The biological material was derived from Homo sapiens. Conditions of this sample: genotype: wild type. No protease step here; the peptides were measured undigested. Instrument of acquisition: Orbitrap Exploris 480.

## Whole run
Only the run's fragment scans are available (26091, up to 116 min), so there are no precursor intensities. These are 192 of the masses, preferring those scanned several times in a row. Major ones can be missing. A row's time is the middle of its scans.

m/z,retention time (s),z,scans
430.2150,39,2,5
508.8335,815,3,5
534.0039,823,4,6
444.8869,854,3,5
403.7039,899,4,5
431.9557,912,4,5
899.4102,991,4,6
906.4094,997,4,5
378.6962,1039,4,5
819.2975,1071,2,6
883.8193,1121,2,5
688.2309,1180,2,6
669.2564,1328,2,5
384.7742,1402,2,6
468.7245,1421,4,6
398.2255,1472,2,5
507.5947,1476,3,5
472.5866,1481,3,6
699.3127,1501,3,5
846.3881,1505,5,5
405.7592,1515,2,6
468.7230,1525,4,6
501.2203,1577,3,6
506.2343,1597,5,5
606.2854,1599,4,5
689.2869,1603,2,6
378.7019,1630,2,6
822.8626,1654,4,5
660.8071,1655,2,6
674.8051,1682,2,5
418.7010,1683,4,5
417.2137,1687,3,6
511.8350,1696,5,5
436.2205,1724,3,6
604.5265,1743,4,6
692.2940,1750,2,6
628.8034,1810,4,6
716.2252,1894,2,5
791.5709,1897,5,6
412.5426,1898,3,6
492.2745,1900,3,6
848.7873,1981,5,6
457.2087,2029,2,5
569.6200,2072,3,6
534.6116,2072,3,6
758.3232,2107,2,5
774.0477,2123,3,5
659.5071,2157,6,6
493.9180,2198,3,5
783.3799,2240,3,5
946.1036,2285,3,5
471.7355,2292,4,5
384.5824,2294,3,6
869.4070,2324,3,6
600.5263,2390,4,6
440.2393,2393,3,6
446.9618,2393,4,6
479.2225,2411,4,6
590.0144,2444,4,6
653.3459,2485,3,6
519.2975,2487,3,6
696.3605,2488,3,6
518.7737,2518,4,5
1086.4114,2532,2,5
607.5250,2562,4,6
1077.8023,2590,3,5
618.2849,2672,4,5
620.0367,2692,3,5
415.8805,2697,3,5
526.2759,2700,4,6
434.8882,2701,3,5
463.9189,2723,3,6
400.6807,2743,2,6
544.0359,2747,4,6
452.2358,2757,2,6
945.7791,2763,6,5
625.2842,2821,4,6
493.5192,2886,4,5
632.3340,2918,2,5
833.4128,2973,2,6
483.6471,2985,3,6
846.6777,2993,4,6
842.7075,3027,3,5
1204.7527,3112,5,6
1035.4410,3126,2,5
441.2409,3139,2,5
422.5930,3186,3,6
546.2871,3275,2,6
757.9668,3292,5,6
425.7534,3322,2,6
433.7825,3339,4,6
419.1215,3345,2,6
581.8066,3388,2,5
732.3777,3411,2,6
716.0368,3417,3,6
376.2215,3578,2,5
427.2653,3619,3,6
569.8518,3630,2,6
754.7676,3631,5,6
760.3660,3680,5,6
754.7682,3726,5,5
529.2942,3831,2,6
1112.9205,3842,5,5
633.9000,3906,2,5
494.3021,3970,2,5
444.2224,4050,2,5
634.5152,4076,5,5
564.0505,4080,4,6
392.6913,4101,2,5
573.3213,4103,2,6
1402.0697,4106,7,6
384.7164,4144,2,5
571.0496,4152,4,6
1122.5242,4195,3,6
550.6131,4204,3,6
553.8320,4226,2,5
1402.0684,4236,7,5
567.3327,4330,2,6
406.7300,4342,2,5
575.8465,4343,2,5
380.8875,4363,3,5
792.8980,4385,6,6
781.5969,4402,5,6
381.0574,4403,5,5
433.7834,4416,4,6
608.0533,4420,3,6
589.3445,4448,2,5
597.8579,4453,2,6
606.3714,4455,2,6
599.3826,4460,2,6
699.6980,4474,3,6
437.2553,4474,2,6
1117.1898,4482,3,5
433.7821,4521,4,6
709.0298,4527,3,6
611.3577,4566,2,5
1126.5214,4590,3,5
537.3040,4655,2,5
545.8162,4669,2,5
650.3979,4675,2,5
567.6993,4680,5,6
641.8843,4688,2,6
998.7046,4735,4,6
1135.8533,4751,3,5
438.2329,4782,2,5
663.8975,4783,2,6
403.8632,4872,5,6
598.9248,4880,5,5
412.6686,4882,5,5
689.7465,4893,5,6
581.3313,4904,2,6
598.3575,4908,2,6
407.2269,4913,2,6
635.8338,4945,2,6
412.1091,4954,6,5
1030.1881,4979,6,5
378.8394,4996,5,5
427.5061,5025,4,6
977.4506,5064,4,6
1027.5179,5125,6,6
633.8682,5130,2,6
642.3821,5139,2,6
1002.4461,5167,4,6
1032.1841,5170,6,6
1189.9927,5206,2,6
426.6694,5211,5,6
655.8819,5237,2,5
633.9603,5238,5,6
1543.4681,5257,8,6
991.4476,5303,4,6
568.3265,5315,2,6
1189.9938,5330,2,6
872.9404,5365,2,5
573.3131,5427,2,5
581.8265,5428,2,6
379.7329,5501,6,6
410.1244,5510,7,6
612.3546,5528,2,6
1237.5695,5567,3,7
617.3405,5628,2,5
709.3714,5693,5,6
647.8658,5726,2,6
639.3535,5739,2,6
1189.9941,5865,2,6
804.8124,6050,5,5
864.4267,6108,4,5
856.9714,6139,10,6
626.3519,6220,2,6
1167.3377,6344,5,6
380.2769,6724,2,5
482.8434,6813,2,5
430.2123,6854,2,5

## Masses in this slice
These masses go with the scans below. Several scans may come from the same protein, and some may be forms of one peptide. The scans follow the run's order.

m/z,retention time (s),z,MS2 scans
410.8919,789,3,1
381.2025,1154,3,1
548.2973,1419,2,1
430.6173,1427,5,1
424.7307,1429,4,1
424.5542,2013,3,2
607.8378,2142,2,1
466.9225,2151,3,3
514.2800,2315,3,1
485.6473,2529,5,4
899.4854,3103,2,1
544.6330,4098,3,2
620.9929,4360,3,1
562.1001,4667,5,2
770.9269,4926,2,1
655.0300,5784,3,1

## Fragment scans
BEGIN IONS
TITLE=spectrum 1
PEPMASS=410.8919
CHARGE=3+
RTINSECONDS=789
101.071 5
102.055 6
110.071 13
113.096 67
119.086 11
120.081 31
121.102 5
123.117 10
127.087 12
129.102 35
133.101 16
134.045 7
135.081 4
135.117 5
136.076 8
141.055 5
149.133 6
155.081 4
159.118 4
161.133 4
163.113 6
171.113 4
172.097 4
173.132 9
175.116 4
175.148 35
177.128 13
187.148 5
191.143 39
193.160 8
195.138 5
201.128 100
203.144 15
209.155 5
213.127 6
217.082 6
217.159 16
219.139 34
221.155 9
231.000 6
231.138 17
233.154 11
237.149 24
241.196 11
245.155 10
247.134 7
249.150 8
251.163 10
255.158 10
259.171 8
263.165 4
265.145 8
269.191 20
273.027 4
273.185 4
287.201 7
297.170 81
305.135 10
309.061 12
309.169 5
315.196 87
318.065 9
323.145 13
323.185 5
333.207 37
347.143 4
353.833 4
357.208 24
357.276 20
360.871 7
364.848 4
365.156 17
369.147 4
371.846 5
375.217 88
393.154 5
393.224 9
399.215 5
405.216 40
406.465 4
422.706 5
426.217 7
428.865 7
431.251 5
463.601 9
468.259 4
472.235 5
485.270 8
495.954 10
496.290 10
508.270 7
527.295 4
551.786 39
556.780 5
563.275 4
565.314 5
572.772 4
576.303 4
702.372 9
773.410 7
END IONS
Peak assignments: 102.06 [Imm-E]; 110.07 [Imm-H]; 120.08 [Imm-F]; 134.05 [y1]; 405.22 [parent-NH3+++]; 485.27 [b8++]; 508.27 [y8++]; 551.79 [y9++]; 565.31 [y4]; 702.37 [y5]; 773.41 [y6]
Possible identities:
* KSEIAHRFKD - high, 90%

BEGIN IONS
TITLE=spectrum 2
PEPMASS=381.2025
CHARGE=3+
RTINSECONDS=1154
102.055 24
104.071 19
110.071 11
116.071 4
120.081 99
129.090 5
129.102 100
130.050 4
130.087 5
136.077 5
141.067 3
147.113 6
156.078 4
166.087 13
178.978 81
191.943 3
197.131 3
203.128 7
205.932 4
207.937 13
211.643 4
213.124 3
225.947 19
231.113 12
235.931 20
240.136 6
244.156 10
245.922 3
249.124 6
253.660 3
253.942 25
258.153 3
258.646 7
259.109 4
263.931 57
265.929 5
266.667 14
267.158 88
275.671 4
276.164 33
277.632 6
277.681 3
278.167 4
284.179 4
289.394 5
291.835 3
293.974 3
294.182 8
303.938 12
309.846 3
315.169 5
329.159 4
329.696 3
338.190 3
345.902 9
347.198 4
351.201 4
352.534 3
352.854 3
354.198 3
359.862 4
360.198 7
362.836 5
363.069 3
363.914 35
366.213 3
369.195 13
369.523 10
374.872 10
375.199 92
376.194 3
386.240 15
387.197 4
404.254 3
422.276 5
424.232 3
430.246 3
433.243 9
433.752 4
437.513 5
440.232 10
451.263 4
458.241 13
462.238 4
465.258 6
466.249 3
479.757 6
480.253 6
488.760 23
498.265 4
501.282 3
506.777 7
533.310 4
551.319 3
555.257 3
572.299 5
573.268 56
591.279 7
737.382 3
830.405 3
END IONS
Peak assignments: 102.06 [a1]; 120.08 [Imm-F]; 166.09 [y1]; 203.13 [y3-NH3++]; 211.64 [y3++]; 249.12 [a2]; 259.11 [b2-H2O]; 267.16 [y4-H2O++]; 276.16 [y4++]; 294.18 [y2]; 315.17 [int KAD]; 338.19 [y8+++]; 369.20 [y6++]; 375.20 [parent-H2O+++]; 386.24 [int EKK]; 422.28 [y3]; 433.24 [y7++]; 458.24 [b4-H2O]; 462.24 [int FKAD]; 479.76 [b8-H2O++]; 488.76 [b8++]; 498.27 [y8-NH3++]; 506.78 [y8++]; 533.31 [y4-H2O]; 551.32 [y4]; 573.27 [b5-H2O]; 591.28 [b5]; 737.38 [y6]; 830.41 [b7-H2O]
Possible identities:
* EFKADEKKF - very high, 99%

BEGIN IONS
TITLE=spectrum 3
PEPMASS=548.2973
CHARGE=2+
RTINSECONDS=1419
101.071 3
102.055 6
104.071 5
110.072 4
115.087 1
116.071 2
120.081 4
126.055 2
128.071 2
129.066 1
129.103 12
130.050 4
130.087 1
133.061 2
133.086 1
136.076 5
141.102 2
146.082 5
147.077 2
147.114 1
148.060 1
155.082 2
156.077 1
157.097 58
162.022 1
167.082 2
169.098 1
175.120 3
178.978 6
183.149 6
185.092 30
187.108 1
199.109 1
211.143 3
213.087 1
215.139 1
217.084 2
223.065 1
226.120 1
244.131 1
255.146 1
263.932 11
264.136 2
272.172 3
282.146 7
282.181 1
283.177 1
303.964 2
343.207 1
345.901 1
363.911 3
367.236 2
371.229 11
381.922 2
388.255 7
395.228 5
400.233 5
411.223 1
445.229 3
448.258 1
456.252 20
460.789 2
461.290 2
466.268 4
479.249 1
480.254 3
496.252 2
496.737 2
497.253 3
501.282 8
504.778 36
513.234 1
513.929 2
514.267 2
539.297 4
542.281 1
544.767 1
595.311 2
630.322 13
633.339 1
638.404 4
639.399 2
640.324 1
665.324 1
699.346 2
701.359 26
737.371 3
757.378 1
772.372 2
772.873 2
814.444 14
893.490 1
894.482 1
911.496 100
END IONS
Peak assignments: 101.07 [int GA-CO]; 102.06 [Imm-E]; 129.07 [int GA]; 141.10 [int AP-CO]; 157.10 [a2]; 167.08 [b2-H2O]; 169.10 [int AP]; 175.12 [y1]; 183.15 [int PL-CO]; 185.09 [b2]; 211.14 [int PL]; 226.12 [int GAP]; 255.15 [y2-NH3]; 264.14 [b3-H2O]; 272.17 [y2]; 282.15 [b3]; 282.18 [int PLA]; 343.21 [y3]; 367.24 [a4]; 395.23 [b4]; 400.23 [y4]; 411.22 [int PLAE]; 448.26 [b5-H2O]; 456.25 [y9++]; 466.27 [b5]; 501.28 [y5]; 504.78 [y10++]; 595.31 [b6]; 630.32 [y6]; 701.36 [y7]; 814.44 [y8]; 893.49 [y9-H2O]; 911.50 [y9]
Possible identities:
* SPPLAETGAPR - very high, 99%

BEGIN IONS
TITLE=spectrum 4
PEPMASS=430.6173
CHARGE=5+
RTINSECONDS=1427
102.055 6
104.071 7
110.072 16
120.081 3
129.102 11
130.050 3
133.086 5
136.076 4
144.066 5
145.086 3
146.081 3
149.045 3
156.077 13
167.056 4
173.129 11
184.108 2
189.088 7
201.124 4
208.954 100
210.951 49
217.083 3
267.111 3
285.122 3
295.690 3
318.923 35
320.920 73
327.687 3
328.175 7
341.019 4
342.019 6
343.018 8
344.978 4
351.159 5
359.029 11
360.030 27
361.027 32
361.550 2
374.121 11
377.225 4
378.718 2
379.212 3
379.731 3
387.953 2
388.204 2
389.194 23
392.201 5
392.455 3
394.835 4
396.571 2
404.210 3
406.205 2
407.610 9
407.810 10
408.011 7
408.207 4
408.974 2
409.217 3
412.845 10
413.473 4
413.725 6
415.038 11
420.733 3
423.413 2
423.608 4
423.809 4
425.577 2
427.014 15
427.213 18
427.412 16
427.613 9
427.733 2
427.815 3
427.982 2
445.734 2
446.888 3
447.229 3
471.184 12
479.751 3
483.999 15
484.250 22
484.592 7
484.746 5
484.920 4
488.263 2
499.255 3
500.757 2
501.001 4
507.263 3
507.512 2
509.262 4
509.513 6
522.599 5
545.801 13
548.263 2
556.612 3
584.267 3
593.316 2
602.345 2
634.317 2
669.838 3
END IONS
Peak assignments: 102.06 [Imm-E]; 110.07 [Imm-H]; 120.08 [Imm-F]; 156.08 [y1]; 189.09 [a2]; 217.08 [b2]; 267.11 [y2-H2O]; 285.12 [y2]; 406.21 [b7++]; 407.61 [y17^5]; 407.81 [y17^5 13C]; 408.01 [y17^5 13C2]; 427.01 [parent-H2O^5]; 427.21 [parent-NH3^5]; 427.41 [parent-NH3^5 13C]; 427.61 [parent-NH3^5 13C2]; 427.82 [parent-NH3^5 13C3]; 446.89 [y11+++]; 471.18 [y4]; 484.25 [b12+++]; 484.59 [y12+++]; 522.60 [b13+++]; 556.61 [y14+++]; 584.27 [y5]; 634.32 [y10++]; 669.84 [y11++]
Possible identities:
* DTHKSEIAHRFKDLGEEH - very high, 99%

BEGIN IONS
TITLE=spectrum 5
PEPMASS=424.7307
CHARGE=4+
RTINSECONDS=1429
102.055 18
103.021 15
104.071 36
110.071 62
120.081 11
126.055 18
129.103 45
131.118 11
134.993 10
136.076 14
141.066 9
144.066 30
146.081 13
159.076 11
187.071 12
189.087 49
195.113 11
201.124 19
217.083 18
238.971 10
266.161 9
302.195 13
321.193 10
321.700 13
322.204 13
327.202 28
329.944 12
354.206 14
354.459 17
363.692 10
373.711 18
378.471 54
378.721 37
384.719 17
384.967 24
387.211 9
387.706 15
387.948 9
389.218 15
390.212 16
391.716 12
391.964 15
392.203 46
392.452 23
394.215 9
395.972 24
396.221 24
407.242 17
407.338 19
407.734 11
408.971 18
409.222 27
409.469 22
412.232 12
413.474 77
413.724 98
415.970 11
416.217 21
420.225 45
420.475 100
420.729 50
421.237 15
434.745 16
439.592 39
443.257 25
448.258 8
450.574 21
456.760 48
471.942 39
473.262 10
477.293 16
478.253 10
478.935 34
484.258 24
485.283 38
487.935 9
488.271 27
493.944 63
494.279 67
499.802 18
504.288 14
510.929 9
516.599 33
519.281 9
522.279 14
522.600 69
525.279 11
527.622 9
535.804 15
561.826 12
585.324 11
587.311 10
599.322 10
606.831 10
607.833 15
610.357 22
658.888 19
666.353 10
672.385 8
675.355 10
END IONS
Compared with scan 4, this peptide measures about 453.16 Da lighter. The peaks in common include that scan's b2, b12+++ and b13+++. Shifted by that mass, divided by the ion's charge: scan 4's y10++ to 407.73 (y6++ here), y11++ to 443.26 (y7++ here).
Peak assignments: 102.06 [Imm-E]; 110.07 [Imm-H]; 120.08 [Imm-F]; 131.12 [y1]; 189.09 [a2]; 217.08 [b2]; 395.97 [y13++++]; 396.22 [y13++++ 13C]; 407.73 [y6++]; 420.23 [parent-H2O++++]; 420.48 [parent-NH3++++]; 420.73 [parent-NH3++++ 13C]; 434.75 [y7-NH3++]; 443.26 [y7++]; 448.26 [y11+++]; 484.26 [b12+++]; 493.94 [y12+++]; 494.28 [y12+++ 13C]; 499.80 [y8++]; 504.29 [y4-NH3]; 522.60 [b13+++]; 527.62 [y13+++]; 599.32 [y10-NH3++]; 607.83 [y10++]
Possible identities:
* DTHKSEIAHRFKDL-[Amidated] - very high, 99%

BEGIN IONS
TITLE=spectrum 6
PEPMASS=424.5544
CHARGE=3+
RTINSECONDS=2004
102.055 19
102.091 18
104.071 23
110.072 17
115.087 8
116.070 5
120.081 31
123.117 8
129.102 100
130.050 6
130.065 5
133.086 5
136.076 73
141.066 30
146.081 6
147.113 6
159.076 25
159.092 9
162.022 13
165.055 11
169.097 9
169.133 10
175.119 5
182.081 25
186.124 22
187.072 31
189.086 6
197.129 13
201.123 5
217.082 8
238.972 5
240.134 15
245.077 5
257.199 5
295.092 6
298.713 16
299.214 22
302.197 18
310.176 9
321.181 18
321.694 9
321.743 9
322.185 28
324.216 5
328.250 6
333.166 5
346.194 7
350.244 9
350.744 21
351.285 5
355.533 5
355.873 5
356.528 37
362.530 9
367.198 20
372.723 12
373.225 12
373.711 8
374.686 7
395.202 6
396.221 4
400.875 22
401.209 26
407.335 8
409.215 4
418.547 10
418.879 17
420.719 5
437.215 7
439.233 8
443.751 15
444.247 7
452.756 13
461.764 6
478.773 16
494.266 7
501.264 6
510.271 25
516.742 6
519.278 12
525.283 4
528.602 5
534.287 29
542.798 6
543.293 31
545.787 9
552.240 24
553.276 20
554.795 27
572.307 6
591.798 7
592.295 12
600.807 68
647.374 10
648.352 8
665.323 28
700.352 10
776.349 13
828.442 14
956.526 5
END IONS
Peak assignments: 102.06 [Imm-E]; 120.08 [Imm-F]; 136.08 [Imm-Y]; 159.08 [a2]; 159.09 [Imm-W]; 182.08 [y1]; 187.07 [b2]; 310.18 [y2]; 362.53 [y8+++]; 367.20 [y3]; 400.88 [y9+++]; 401.21 [y9+++ 13C]; 418.55 [parent-H2O+++]; 418.88 [parent-NH3+++]; 478.77 [y7++]; 501.26 [int DEKK]; 534.29 [y8-H2O++]; 543.29 [y8++]; 545.79 [b9++]; 553.28 [y4]; 572.31 [b5]; 591.80 [y9-H2O++]; 592.30 [y9-NH3++]; 600.81 [y9++]; 700.35 [y5]; 828.44 [y6]
Possible identities:
* ADEKKFWGKY - very high, 99%

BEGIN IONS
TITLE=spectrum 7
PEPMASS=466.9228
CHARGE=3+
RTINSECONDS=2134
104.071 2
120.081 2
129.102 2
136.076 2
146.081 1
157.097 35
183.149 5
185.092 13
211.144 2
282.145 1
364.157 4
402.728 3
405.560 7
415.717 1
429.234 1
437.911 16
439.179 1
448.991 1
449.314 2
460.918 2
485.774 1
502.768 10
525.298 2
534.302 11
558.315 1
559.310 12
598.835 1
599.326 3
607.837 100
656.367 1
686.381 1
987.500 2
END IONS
Against scan 3, this peptide measures about 303.17 Da heavier. Shared peaks include scan 3's b2 and b3. Moved by the same mass, divided by the ion's charge: scan 3's y9++ to 607.84 (y11++ here), y10++ to 656.37 (y12++ here).
Peak assignments: 120.08 [Imm-F]; 157.10 [a2]; 183.15 [int PL-CO]; 185.09 [b2]; 211.14 [int PL]; 282.15 [b3]; 402.73 [y7++]; 405.56 [y11+++]; 437.91 [y12+++]; 460.92 [parent-H2O+++]; 502.77 [y9++]; 558.32 [y4-NH3]; 559.31 [y10++]; 598.84 [y11-H2O++]; 599.33 [y11-NH3++]; 607.84 [y11++]; 656.37 [y12++]; 686.38 [y6-NH3]; 987.50 [y9-NH3]
Possible identities:
* SPPLAETGAPRRF - high, 90%

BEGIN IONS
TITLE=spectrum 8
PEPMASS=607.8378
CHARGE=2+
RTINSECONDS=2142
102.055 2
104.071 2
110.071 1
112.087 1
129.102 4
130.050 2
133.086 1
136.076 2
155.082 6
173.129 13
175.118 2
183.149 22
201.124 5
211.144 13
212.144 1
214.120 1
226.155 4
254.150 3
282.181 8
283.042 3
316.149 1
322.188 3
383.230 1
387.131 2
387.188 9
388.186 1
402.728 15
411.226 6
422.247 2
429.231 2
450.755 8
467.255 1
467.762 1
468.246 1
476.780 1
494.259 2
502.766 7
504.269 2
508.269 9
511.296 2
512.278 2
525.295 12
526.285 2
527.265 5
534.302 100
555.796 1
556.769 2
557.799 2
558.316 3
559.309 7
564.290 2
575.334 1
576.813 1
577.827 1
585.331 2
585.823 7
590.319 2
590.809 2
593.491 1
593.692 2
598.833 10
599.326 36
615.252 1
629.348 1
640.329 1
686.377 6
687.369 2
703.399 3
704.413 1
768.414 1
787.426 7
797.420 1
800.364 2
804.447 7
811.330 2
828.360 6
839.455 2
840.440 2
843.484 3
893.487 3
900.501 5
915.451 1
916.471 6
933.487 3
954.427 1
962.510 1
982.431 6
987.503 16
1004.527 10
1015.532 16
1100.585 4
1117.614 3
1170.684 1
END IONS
Relative to scan 7, this peptide measures about 184.09 Da lighter. Shared peaks include that scan's y7++, y9++ and y10++.
Peak assignments: 102.06 [Imm-E]; 112.09 [Imm-R-NH3]; 183.15 [a2]; 211.14 [b2]; 282.18 [b3]; 322.19 [y2]; 383.23 [a4]; 402.73 [y7++]; 411.23 [b4]; 467.26 [y8++]; 494.26 [b5-H2O]; 502.77 [y9++]; 512.28 [b5]; 525.30 [b10++]; 558.32 [y4-NH3]; 559.31 [y10++]; 575.33 [y4]; 598.83 [parent-H2O++]; 599.33 [parent-NH3++]; 629.35 [y5-NH3]; 640.33 [b7]; 686.38 [y6-NH3]; 703.40 [y6]; 787.43 [y7-NH3]; 804.45 [y7]; 893.49 [b9]; 916.47 [y8-NH3]; 933.49 [y8]; 987.50 [y9-NH3]; 1004.53 [y9]; 1100.59 [y10-NH3]; 1117.61 [y10]
Possible identities:
* PLAETGAPRRF - very high, 99%

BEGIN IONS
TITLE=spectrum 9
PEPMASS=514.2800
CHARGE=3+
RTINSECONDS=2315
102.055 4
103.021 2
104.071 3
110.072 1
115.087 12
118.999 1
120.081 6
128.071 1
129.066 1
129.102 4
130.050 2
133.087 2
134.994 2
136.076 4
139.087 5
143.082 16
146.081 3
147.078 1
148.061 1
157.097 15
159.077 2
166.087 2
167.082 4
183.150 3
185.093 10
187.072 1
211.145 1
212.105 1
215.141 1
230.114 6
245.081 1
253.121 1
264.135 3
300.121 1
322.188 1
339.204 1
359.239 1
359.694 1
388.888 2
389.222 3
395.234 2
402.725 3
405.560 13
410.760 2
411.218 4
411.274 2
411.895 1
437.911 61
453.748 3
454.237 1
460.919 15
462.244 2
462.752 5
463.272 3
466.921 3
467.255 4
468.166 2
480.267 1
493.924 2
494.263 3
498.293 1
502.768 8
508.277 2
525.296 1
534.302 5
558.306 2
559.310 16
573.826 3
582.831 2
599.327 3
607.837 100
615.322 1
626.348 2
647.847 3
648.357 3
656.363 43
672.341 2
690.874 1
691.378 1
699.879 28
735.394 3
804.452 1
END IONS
Against scan 7, the neutral mass is about 142.07 Da heavier. The peaks in common include that scan's y7++, y9++, y10++, y11++, y12++ and y12+++.
Peak assignments: 102.06 [Imm-E]; 115.09 [a2]; 120.08 [Imm-F]; 129.07 [int GA]; 143.08 [b2]; 157.10 [int SP-CO]; 159.08 [int AS]; 166.09 [y1]; 167.08 [int SP-H2O]; 183.15 [int PL-CO]; 185.09 [int SP]; 211.15 [int PL]; 212.11 [b3-H2O]; 230.11 [b3]; 322.19 [y2]; 402.73 [y7++]; 437.91 [y12+++]; 466.92 [y13+++]; 467.26 [y13+++ 13C]; 502.77 [y9++]; 508.28 [parent-H2O+++]; 559.31 [y10++]; 599.33 [y11-NH3++]; 607.84 [y11++]; 647.85 [y12-NH3++]; 656.36 [y12++]; 690.87 [y13-H2O++]; 691.38 [y13-H2O++ 13C]; 699.88 [y13++]; 735.39 [y14++]; 804.45 [y7]
Possible identities:
* AASPPLAETGAPRRF - very high, 99%

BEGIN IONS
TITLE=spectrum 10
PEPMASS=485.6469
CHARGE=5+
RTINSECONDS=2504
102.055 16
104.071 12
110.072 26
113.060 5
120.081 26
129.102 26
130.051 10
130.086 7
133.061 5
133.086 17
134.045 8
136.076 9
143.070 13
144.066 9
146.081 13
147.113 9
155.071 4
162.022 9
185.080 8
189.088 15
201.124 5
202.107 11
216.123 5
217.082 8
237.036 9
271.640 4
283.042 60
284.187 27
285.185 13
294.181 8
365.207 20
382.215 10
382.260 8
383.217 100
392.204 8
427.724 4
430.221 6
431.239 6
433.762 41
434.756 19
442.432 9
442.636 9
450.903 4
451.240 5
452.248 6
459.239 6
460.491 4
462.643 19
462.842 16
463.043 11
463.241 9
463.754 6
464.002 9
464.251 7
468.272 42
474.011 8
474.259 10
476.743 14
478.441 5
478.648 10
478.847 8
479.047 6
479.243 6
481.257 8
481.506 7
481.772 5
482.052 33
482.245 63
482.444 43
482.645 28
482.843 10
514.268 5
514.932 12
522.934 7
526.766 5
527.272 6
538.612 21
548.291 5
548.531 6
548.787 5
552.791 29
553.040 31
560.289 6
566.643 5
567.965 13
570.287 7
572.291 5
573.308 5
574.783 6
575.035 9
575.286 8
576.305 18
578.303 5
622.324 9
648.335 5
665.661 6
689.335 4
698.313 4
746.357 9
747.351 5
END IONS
Relative to scan 4, the neutral mass is about 275.15 Da heavier. Shared peaks include that scan's b2. Shifted by that mass, divided by the ion's charge: that scan's y11+++ to 538.61 (y13+++ here), y12+++ to 576.31 (y14+++ here), y14+++ to 648.34 (y16+++ here), y17^5 to 462.64 (y19^5 here).
Peak assignments: 102.06 [Imm-E]; 110.07 [Imm-H]; 120.08 [Imm-F]; 129.10 [y1-H2O]; 130.09 [y1-NH3]; 147.11 [y1]; 189.09 [a2]; 216.12 [y3++]; 217.08 [b2]; 271.64 [y4-H2O++]; 294.18 [y2]; 365.21 [int AHR]; 430.22 [y7++]; 431.24 [y3]; 442.43 [y18^5]; 442.64 [y18^5 13C]; 462.64 [y19^5]; 462.84 [y19^5 13C]; 463.04 [y19^5 13C2]; 463.24 [y19^5 13C3]; 482.05 [parent-H2O^5]; 482.25 [b4]; 514.93 [y12+++]; 538.61 [y13+++]; 560.29 [y4]; 576.31 [y14+++]; 622.32 [b16+++]; 648.34 [y16+++]; 689.34 [y5]; 698.31 [b6]; 746.36 [y6]
Possible identities:
* DTHKSEIAHRFKDLGEEHFK - very high, 99%

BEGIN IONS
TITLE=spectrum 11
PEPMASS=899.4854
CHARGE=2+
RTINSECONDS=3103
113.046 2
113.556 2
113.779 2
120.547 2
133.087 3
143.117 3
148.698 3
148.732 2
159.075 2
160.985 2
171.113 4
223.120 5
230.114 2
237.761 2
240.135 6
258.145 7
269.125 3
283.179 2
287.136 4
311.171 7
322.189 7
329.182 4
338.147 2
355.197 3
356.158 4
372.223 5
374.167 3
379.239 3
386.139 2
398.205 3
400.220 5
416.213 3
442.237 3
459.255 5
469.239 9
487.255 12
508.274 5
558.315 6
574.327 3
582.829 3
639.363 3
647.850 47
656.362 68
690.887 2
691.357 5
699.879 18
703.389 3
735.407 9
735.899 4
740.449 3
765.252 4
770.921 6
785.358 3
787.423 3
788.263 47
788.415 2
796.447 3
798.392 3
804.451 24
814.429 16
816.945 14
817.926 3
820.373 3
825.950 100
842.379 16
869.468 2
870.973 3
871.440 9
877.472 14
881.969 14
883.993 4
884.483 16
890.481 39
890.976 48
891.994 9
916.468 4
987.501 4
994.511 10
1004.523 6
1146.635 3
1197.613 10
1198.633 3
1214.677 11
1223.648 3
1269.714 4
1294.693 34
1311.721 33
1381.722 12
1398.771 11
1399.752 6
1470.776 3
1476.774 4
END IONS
Relative to scan 9, the neutral mass is about 257.14 Da heavier. The peaks in common include scan 9's y2, y7, y12++, y13++ and y14++. Shifted by that mass: that scan's b2 to 400.22 (b5 here), b3 to 487.26 (b6 here).
Peak assignments: 143.12 [a2]; 159.08 [int SA]; 171.11 [b2]; 230.11 [int SAA]; 240.14 [b3-H2O]; 258.15 [b3]; 311.17 [b4-H2O]; 322.19 [y2]; 329.18 [b4]; 372.22 [a5]; 400.22 [b5]; 459.26 [a6]; 469.24 [b6-H2O]; 487.26 [b6]; 508.27 [int PPLAE]; 558.32 [y4-NH3]; 647.85 [y12-NH3++]; 656.36 [y12++]; 691.36 [y13-NH3++]; 699.88 [y13++]; 703.39 [y6]; 735.41 [y14++]; 770.92 [y15++]; 787.42 [y7-NH3]; 804.45 [y7]; 814.43 [y16++]; 816.95 [b17++]; 870.97 [y17++]; 890.48 [parent-H2O++]; 890.98 [parent-NH3++]; 916.47 [y8-NH3]; 987.50 [y9-NH3]; 994.51 [b11]; 1004.52 [y9]; 1214.68 [y11]; 1223.65 [b14]; 1294.69 [y12-NH3]; 1311.72 [y12]; 1381.72 [y13-NH3]; 1398.77 [y13]; 1476.77 [b16]
Possible identities:
* GLSAASPPLAETGAPRRF - very high, 99%

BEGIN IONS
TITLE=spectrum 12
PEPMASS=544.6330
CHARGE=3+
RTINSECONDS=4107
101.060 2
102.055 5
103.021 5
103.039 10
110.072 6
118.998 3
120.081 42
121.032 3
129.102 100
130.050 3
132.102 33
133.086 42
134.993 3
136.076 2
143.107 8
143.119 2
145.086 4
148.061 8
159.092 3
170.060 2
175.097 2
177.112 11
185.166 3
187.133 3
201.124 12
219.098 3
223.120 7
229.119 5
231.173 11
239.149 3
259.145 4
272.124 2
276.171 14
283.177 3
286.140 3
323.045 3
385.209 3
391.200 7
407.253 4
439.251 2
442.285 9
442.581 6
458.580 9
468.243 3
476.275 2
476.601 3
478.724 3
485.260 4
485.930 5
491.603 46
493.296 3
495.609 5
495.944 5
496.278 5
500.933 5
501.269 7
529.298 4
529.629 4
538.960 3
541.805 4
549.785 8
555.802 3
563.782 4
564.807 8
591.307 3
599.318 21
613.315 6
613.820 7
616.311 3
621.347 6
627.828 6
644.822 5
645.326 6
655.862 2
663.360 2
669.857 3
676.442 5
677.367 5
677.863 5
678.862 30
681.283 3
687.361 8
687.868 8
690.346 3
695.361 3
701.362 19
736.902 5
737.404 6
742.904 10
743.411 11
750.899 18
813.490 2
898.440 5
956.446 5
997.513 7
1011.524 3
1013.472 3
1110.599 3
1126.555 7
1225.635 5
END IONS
Peak assignments: 102.06 [Imm-E]; 110.07 [Imm-H]; 120.08 [Imm-F]; 132.10 [y1]; 231.17 [y2]; 259.15 [b2-NH3]; 276.17 [b2]; 286.14 [int DLG]; 391.20 [b3]; 407.25 [y7++]; 478.72 [b8++]; 495.61 [y13+++]; 495.94 [y13+++ 13C]; 496.28 [y13+++ 13C2]; 538.96 [parent-NH3+++]; 555.80 [y10-H2O++]; 564.81 [y10++]; 616.31 [b10++]; 621.35 [y11++]; 644.82 [b11++]; 645.33 [b11++ 13C]; 669.86 [y12-H2O++]; 676.44 [y6]; 678.86 [y12++]; 690.35 [b6]; 701.36 [b12++]; 742.90 [y13++]; 743.41 [y13++ 13C]; 750.90 [b13++]; 813.49 [y7]; 956.45 [b8]; 1110.60 [y10-H2O]
Possible identities:
* FKDLGEEHFKGLVL - very high, 99%

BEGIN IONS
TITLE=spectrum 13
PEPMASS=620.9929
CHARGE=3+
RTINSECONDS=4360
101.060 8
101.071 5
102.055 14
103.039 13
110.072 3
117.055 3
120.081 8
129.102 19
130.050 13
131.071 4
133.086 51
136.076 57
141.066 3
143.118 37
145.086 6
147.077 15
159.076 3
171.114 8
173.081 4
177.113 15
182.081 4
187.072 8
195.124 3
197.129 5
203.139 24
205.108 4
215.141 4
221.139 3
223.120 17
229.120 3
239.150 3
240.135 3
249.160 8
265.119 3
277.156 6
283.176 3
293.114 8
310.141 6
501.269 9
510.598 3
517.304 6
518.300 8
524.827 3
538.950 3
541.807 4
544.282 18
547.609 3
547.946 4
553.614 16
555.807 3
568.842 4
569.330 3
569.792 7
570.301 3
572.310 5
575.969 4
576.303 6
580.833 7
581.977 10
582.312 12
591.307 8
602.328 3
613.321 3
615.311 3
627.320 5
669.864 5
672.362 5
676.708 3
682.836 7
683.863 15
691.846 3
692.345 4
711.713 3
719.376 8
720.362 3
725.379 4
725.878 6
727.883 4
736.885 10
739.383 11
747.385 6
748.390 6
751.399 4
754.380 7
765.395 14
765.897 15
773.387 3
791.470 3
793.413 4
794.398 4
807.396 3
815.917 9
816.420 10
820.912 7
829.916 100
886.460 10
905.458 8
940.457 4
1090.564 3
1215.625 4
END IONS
Peak assignments: 102.06 [Imm-E]; 120.08 [Imm-F]; 136.08 [Imm-Y]; 159.08 [a2]; 187.07 [b2]; 203.14 [y2]; 501.27 [int DEKK]; 572.31 [b5]; 615.31 [parent-NH3+++]; 627.32 [b10++]; 683.86 [b11++]; 719.38 [b6]; 765.40 [b12++]; 765.90 [b12++ 13C]; 820.91 [b13-H2O++]; 829.92 [b13++]; 886.46 [b14++]; 905.46 [b7]; 1090.56 [b9]
Possible identities:
* ADEKKFWGKYLYEIA - very high, 99%

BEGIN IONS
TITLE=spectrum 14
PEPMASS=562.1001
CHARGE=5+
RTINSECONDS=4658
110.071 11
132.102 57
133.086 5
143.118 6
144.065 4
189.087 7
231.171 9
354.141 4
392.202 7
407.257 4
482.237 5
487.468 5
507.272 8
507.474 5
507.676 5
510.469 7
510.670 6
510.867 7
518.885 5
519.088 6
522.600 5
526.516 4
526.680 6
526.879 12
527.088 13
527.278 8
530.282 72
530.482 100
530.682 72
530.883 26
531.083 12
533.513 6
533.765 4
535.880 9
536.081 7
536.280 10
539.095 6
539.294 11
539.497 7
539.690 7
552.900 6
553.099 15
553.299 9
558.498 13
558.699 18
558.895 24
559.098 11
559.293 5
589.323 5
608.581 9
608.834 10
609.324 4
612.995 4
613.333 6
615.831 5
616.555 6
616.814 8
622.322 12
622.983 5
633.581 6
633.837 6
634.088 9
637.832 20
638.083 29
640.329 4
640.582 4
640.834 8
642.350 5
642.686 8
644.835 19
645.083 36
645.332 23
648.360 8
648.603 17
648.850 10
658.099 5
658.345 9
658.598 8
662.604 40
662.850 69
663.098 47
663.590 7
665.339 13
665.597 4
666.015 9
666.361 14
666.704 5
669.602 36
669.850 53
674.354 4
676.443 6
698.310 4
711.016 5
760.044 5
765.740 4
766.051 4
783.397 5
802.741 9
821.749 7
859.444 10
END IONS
Against scan 10, this peptide measures about 382.27 Da heavier. The peaks in common include that scan's b4, b6 and b16+++. Moved by the same mass, divided by the ion's charge: scan 10's y2 to 676.44 (y6 here), y3++ to 407.26 (y7++ here), y12+++ to 642.35 (y16+++ here), y18^5 to 518.89 (y22^5 here), y19^5 to 539.10 (y23^5 here).
Peak assignments: 110.07 [Imm-H]; 132.10 [y1]; 189.09 [a2]; 231.17 [y2]; 354.14 [b3]; 407.26 [y7++]; 482.24 [b4]; 518.89 [y22^5]; 519.09 [y22^5 13C]; 522.60 [b13+++]; 539.10 [y23^5]; 539.29 [y23^5 13C]; 539.50 [y23^5 13C2]; 558.50 [parent-H2O^5]; 558.70 [parent-NH3^5]; 558.90 [parent-NH3^5 13C]; 559.10 [parent-NH3^5 13C2]; 622.32 [b16+++]; 642.35 [y16+++]; 642.69 [y16+++ 13C]; 665.34 [b17+++]; 669.85 [y12-H2O++]; 676.44 [y6]; 698.31 [b6]; 711.02 [b18+++]; 760.04 [b19+++]; 783.40 [b13++]; 802.74 [b20+++]; 821.75 [b21+++]; 859.44 [b22+++]
Possible identities:
* DTHKSEIAHRFKDLGEEHFKGLVL - very high, 99%

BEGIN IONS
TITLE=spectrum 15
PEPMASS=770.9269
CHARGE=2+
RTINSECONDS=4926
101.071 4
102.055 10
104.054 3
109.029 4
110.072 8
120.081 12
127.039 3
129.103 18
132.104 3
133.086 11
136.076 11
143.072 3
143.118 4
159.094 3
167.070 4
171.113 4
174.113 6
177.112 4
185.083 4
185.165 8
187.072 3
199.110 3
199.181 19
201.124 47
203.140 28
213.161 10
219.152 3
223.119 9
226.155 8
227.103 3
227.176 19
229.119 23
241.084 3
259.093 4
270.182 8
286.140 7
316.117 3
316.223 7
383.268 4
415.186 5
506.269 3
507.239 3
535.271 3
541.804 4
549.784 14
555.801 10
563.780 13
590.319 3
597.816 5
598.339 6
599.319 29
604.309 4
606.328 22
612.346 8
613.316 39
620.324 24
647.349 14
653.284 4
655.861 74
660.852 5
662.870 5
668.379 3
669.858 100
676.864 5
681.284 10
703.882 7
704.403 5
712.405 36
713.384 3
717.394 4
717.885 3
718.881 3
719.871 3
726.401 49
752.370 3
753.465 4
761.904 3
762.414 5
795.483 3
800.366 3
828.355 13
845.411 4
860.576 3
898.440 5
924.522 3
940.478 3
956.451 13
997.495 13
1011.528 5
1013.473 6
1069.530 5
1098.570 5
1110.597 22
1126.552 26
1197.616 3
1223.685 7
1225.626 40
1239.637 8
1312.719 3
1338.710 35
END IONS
Peak assignments: 102.06 [Imm-E]; 110.07 [Imm-H]; 120.08 [Imm-F]; 143.12 [int LG-CO]; 171.11 [int LG]; 185.17 [int LV-CO]; 187.07 [int GE]; 199.18 [int LI-CO]; 201.12 [a2]; 203.14 [y2]; 213.16 [int LV]; 227.18 [int LI]; 229.12 [b2]; 241.08 [int EE-H2O]; 259.09 [int EE]; 270.18 [int GLV]; 286.14 [b3]; 316.12 [int GEE]; 316.22 [y3]; 383.27 [int GLVL]; 415.19 [b4]; 507.24 [b9++]; 563.78 [b10++]; 604.31 [b11-H2O++]; 613.32 [b11++]; 660.85 [b12-H2O++]; 669.86 [b12++]; 681.28 [b6]; 704.40 [y13-H2O++]; 717.39 [b13-H2O++]; 717.89 [b13-NH3++]; 726.40 [b13++]; 762.41 [parent-NH3++]; 828.36 [b7]; 956.45 [b8]; 1013.47 [b9]; 1126.55 [b10]; 1225.63 [b11]; 1312.72 [y12]; 1338.71 [b12]
Possible identities:
* DLGEEHFKGLVLIA - very high, 99%

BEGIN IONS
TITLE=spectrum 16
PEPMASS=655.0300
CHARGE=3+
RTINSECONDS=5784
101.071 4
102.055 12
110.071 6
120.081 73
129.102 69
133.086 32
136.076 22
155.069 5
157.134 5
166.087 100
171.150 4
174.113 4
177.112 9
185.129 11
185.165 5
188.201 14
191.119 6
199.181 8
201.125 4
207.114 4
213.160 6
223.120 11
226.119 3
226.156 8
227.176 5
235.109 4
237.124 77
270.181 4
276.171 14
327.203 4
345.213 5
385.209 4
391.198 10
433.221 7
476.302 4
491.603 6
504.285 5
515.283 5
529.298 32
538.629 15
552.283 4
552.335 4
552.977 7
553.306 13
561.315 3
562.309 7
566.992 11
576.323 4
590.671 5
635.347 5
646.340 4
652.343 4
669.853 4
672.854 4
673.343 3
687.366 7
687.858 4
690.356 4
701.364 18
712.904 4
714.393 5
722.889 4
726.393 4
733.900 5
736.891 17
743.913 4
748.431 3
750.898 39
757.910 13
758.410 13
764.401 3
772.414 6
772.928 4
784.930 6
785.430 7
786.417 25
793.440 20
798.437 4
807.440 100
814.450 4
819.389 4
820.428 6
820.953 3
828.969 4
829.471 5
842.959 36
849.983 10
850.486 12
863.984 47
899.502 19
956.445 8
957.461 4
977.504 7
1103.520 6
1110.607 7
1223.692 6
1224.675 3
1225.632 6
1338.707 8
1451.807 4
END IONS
Relative to scan 12, the neutral mass is about 331.19 Da heavier. The peaks in common include that scan's b2, b3, b8, b12++ and b13++.
Peak assignments: 102.06 [Imm-E]; 110.07 [Imm-H]; 120.08 [Imm-F]; 157.13 [int IA-CO]; 166.09 [y1]; 185.13 [int IA]; 185.17 [int LV-CO]; 199.18 [int LI-CO]; 213.16 [int LV]; 227.18 [int LI]; 237.12 [y2]; 270.18 [int GLV]; 276.17 [b2]; 391.20 [b3]; 504.29 [b4]; 701.36 [b12++]; 750.90 [b13++]; 798.44 [b14-H2O++]; 807.44 [b14++]; 819.39 [b7]; 863.98 [b15++]; 899.50 [b16++]; 956.45 [b8]; 1103.52 [b9]
Possible identities:
* FKDLGEEHFKGLVLIAF - very high, 99%

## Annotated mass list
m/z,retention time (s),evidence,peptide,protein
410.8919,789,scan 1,KSEIAHRFKD,"ALB of Bos taurus, a contaminant"
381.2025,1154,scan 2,EFKADEKKF,"ALB of Bos taurus, a contaminant"
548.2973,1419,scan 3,SPPLAETGAPR,PCSK1N
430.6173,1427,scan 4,DTHKSEIAHRFKDLGEEH,"ALB of Bos taurus, a contaminant"
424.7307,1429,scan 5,DTHKSEIAHRFKDL-[Amidated],"ALB of Bos taurus, a contaminant"
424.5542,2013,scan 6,ADEKKFWGKY,"ALB of Bos taurus, a contaminant"
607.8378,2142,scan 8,PLAETGAPRRF,PCSK1N
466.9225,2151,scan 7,SPPLAETGAPRRF,PCSK1N
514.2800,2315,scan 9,AASPPLAETGAPRRF,PCSK1N
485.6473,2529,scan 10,DTHKSEIAHRFKDLGEEHFK,"ALB of Bos taurus, a contaminant"
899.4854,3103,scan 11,GLSAASPPLAETGAPRRF,PCSK1N
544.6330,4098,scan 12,FKDLGEEHFKGLVL,"ALB of Bos taurus, a contaminant"
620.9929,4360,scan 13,ADEKKFWGKYLYEIA,"ALB of Bos taurus, a contaminant"
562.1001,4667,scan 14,DTHKSEIAHRFKDLGEEHFKGLVL,"ALB of Bos taurus, a contaminant"
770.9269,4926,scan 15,DLGEEHFKGLVLIA,"ALB of Bos taurus, a contaminant"
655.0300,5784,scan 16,FKDLGEEHFKGLVLIAF,"ALB of Bos taurus, a contaminant"

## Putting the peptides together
- Scans 1, 2, 4, 5, 6, 10, 12, 13, 14, 15 and 16: 11 peptides of Albumin (ALB, P02769, Bos taurus), a common contaminant. These scans cover residues 25-51 and 149-166 of its 607 residues.
- Scans 3, 7, 8, 9 and 11: 5 peptides of ProSAAS (PCSK1N, Q9UHG2). These scans cover residues 42-59 of its 260 residues.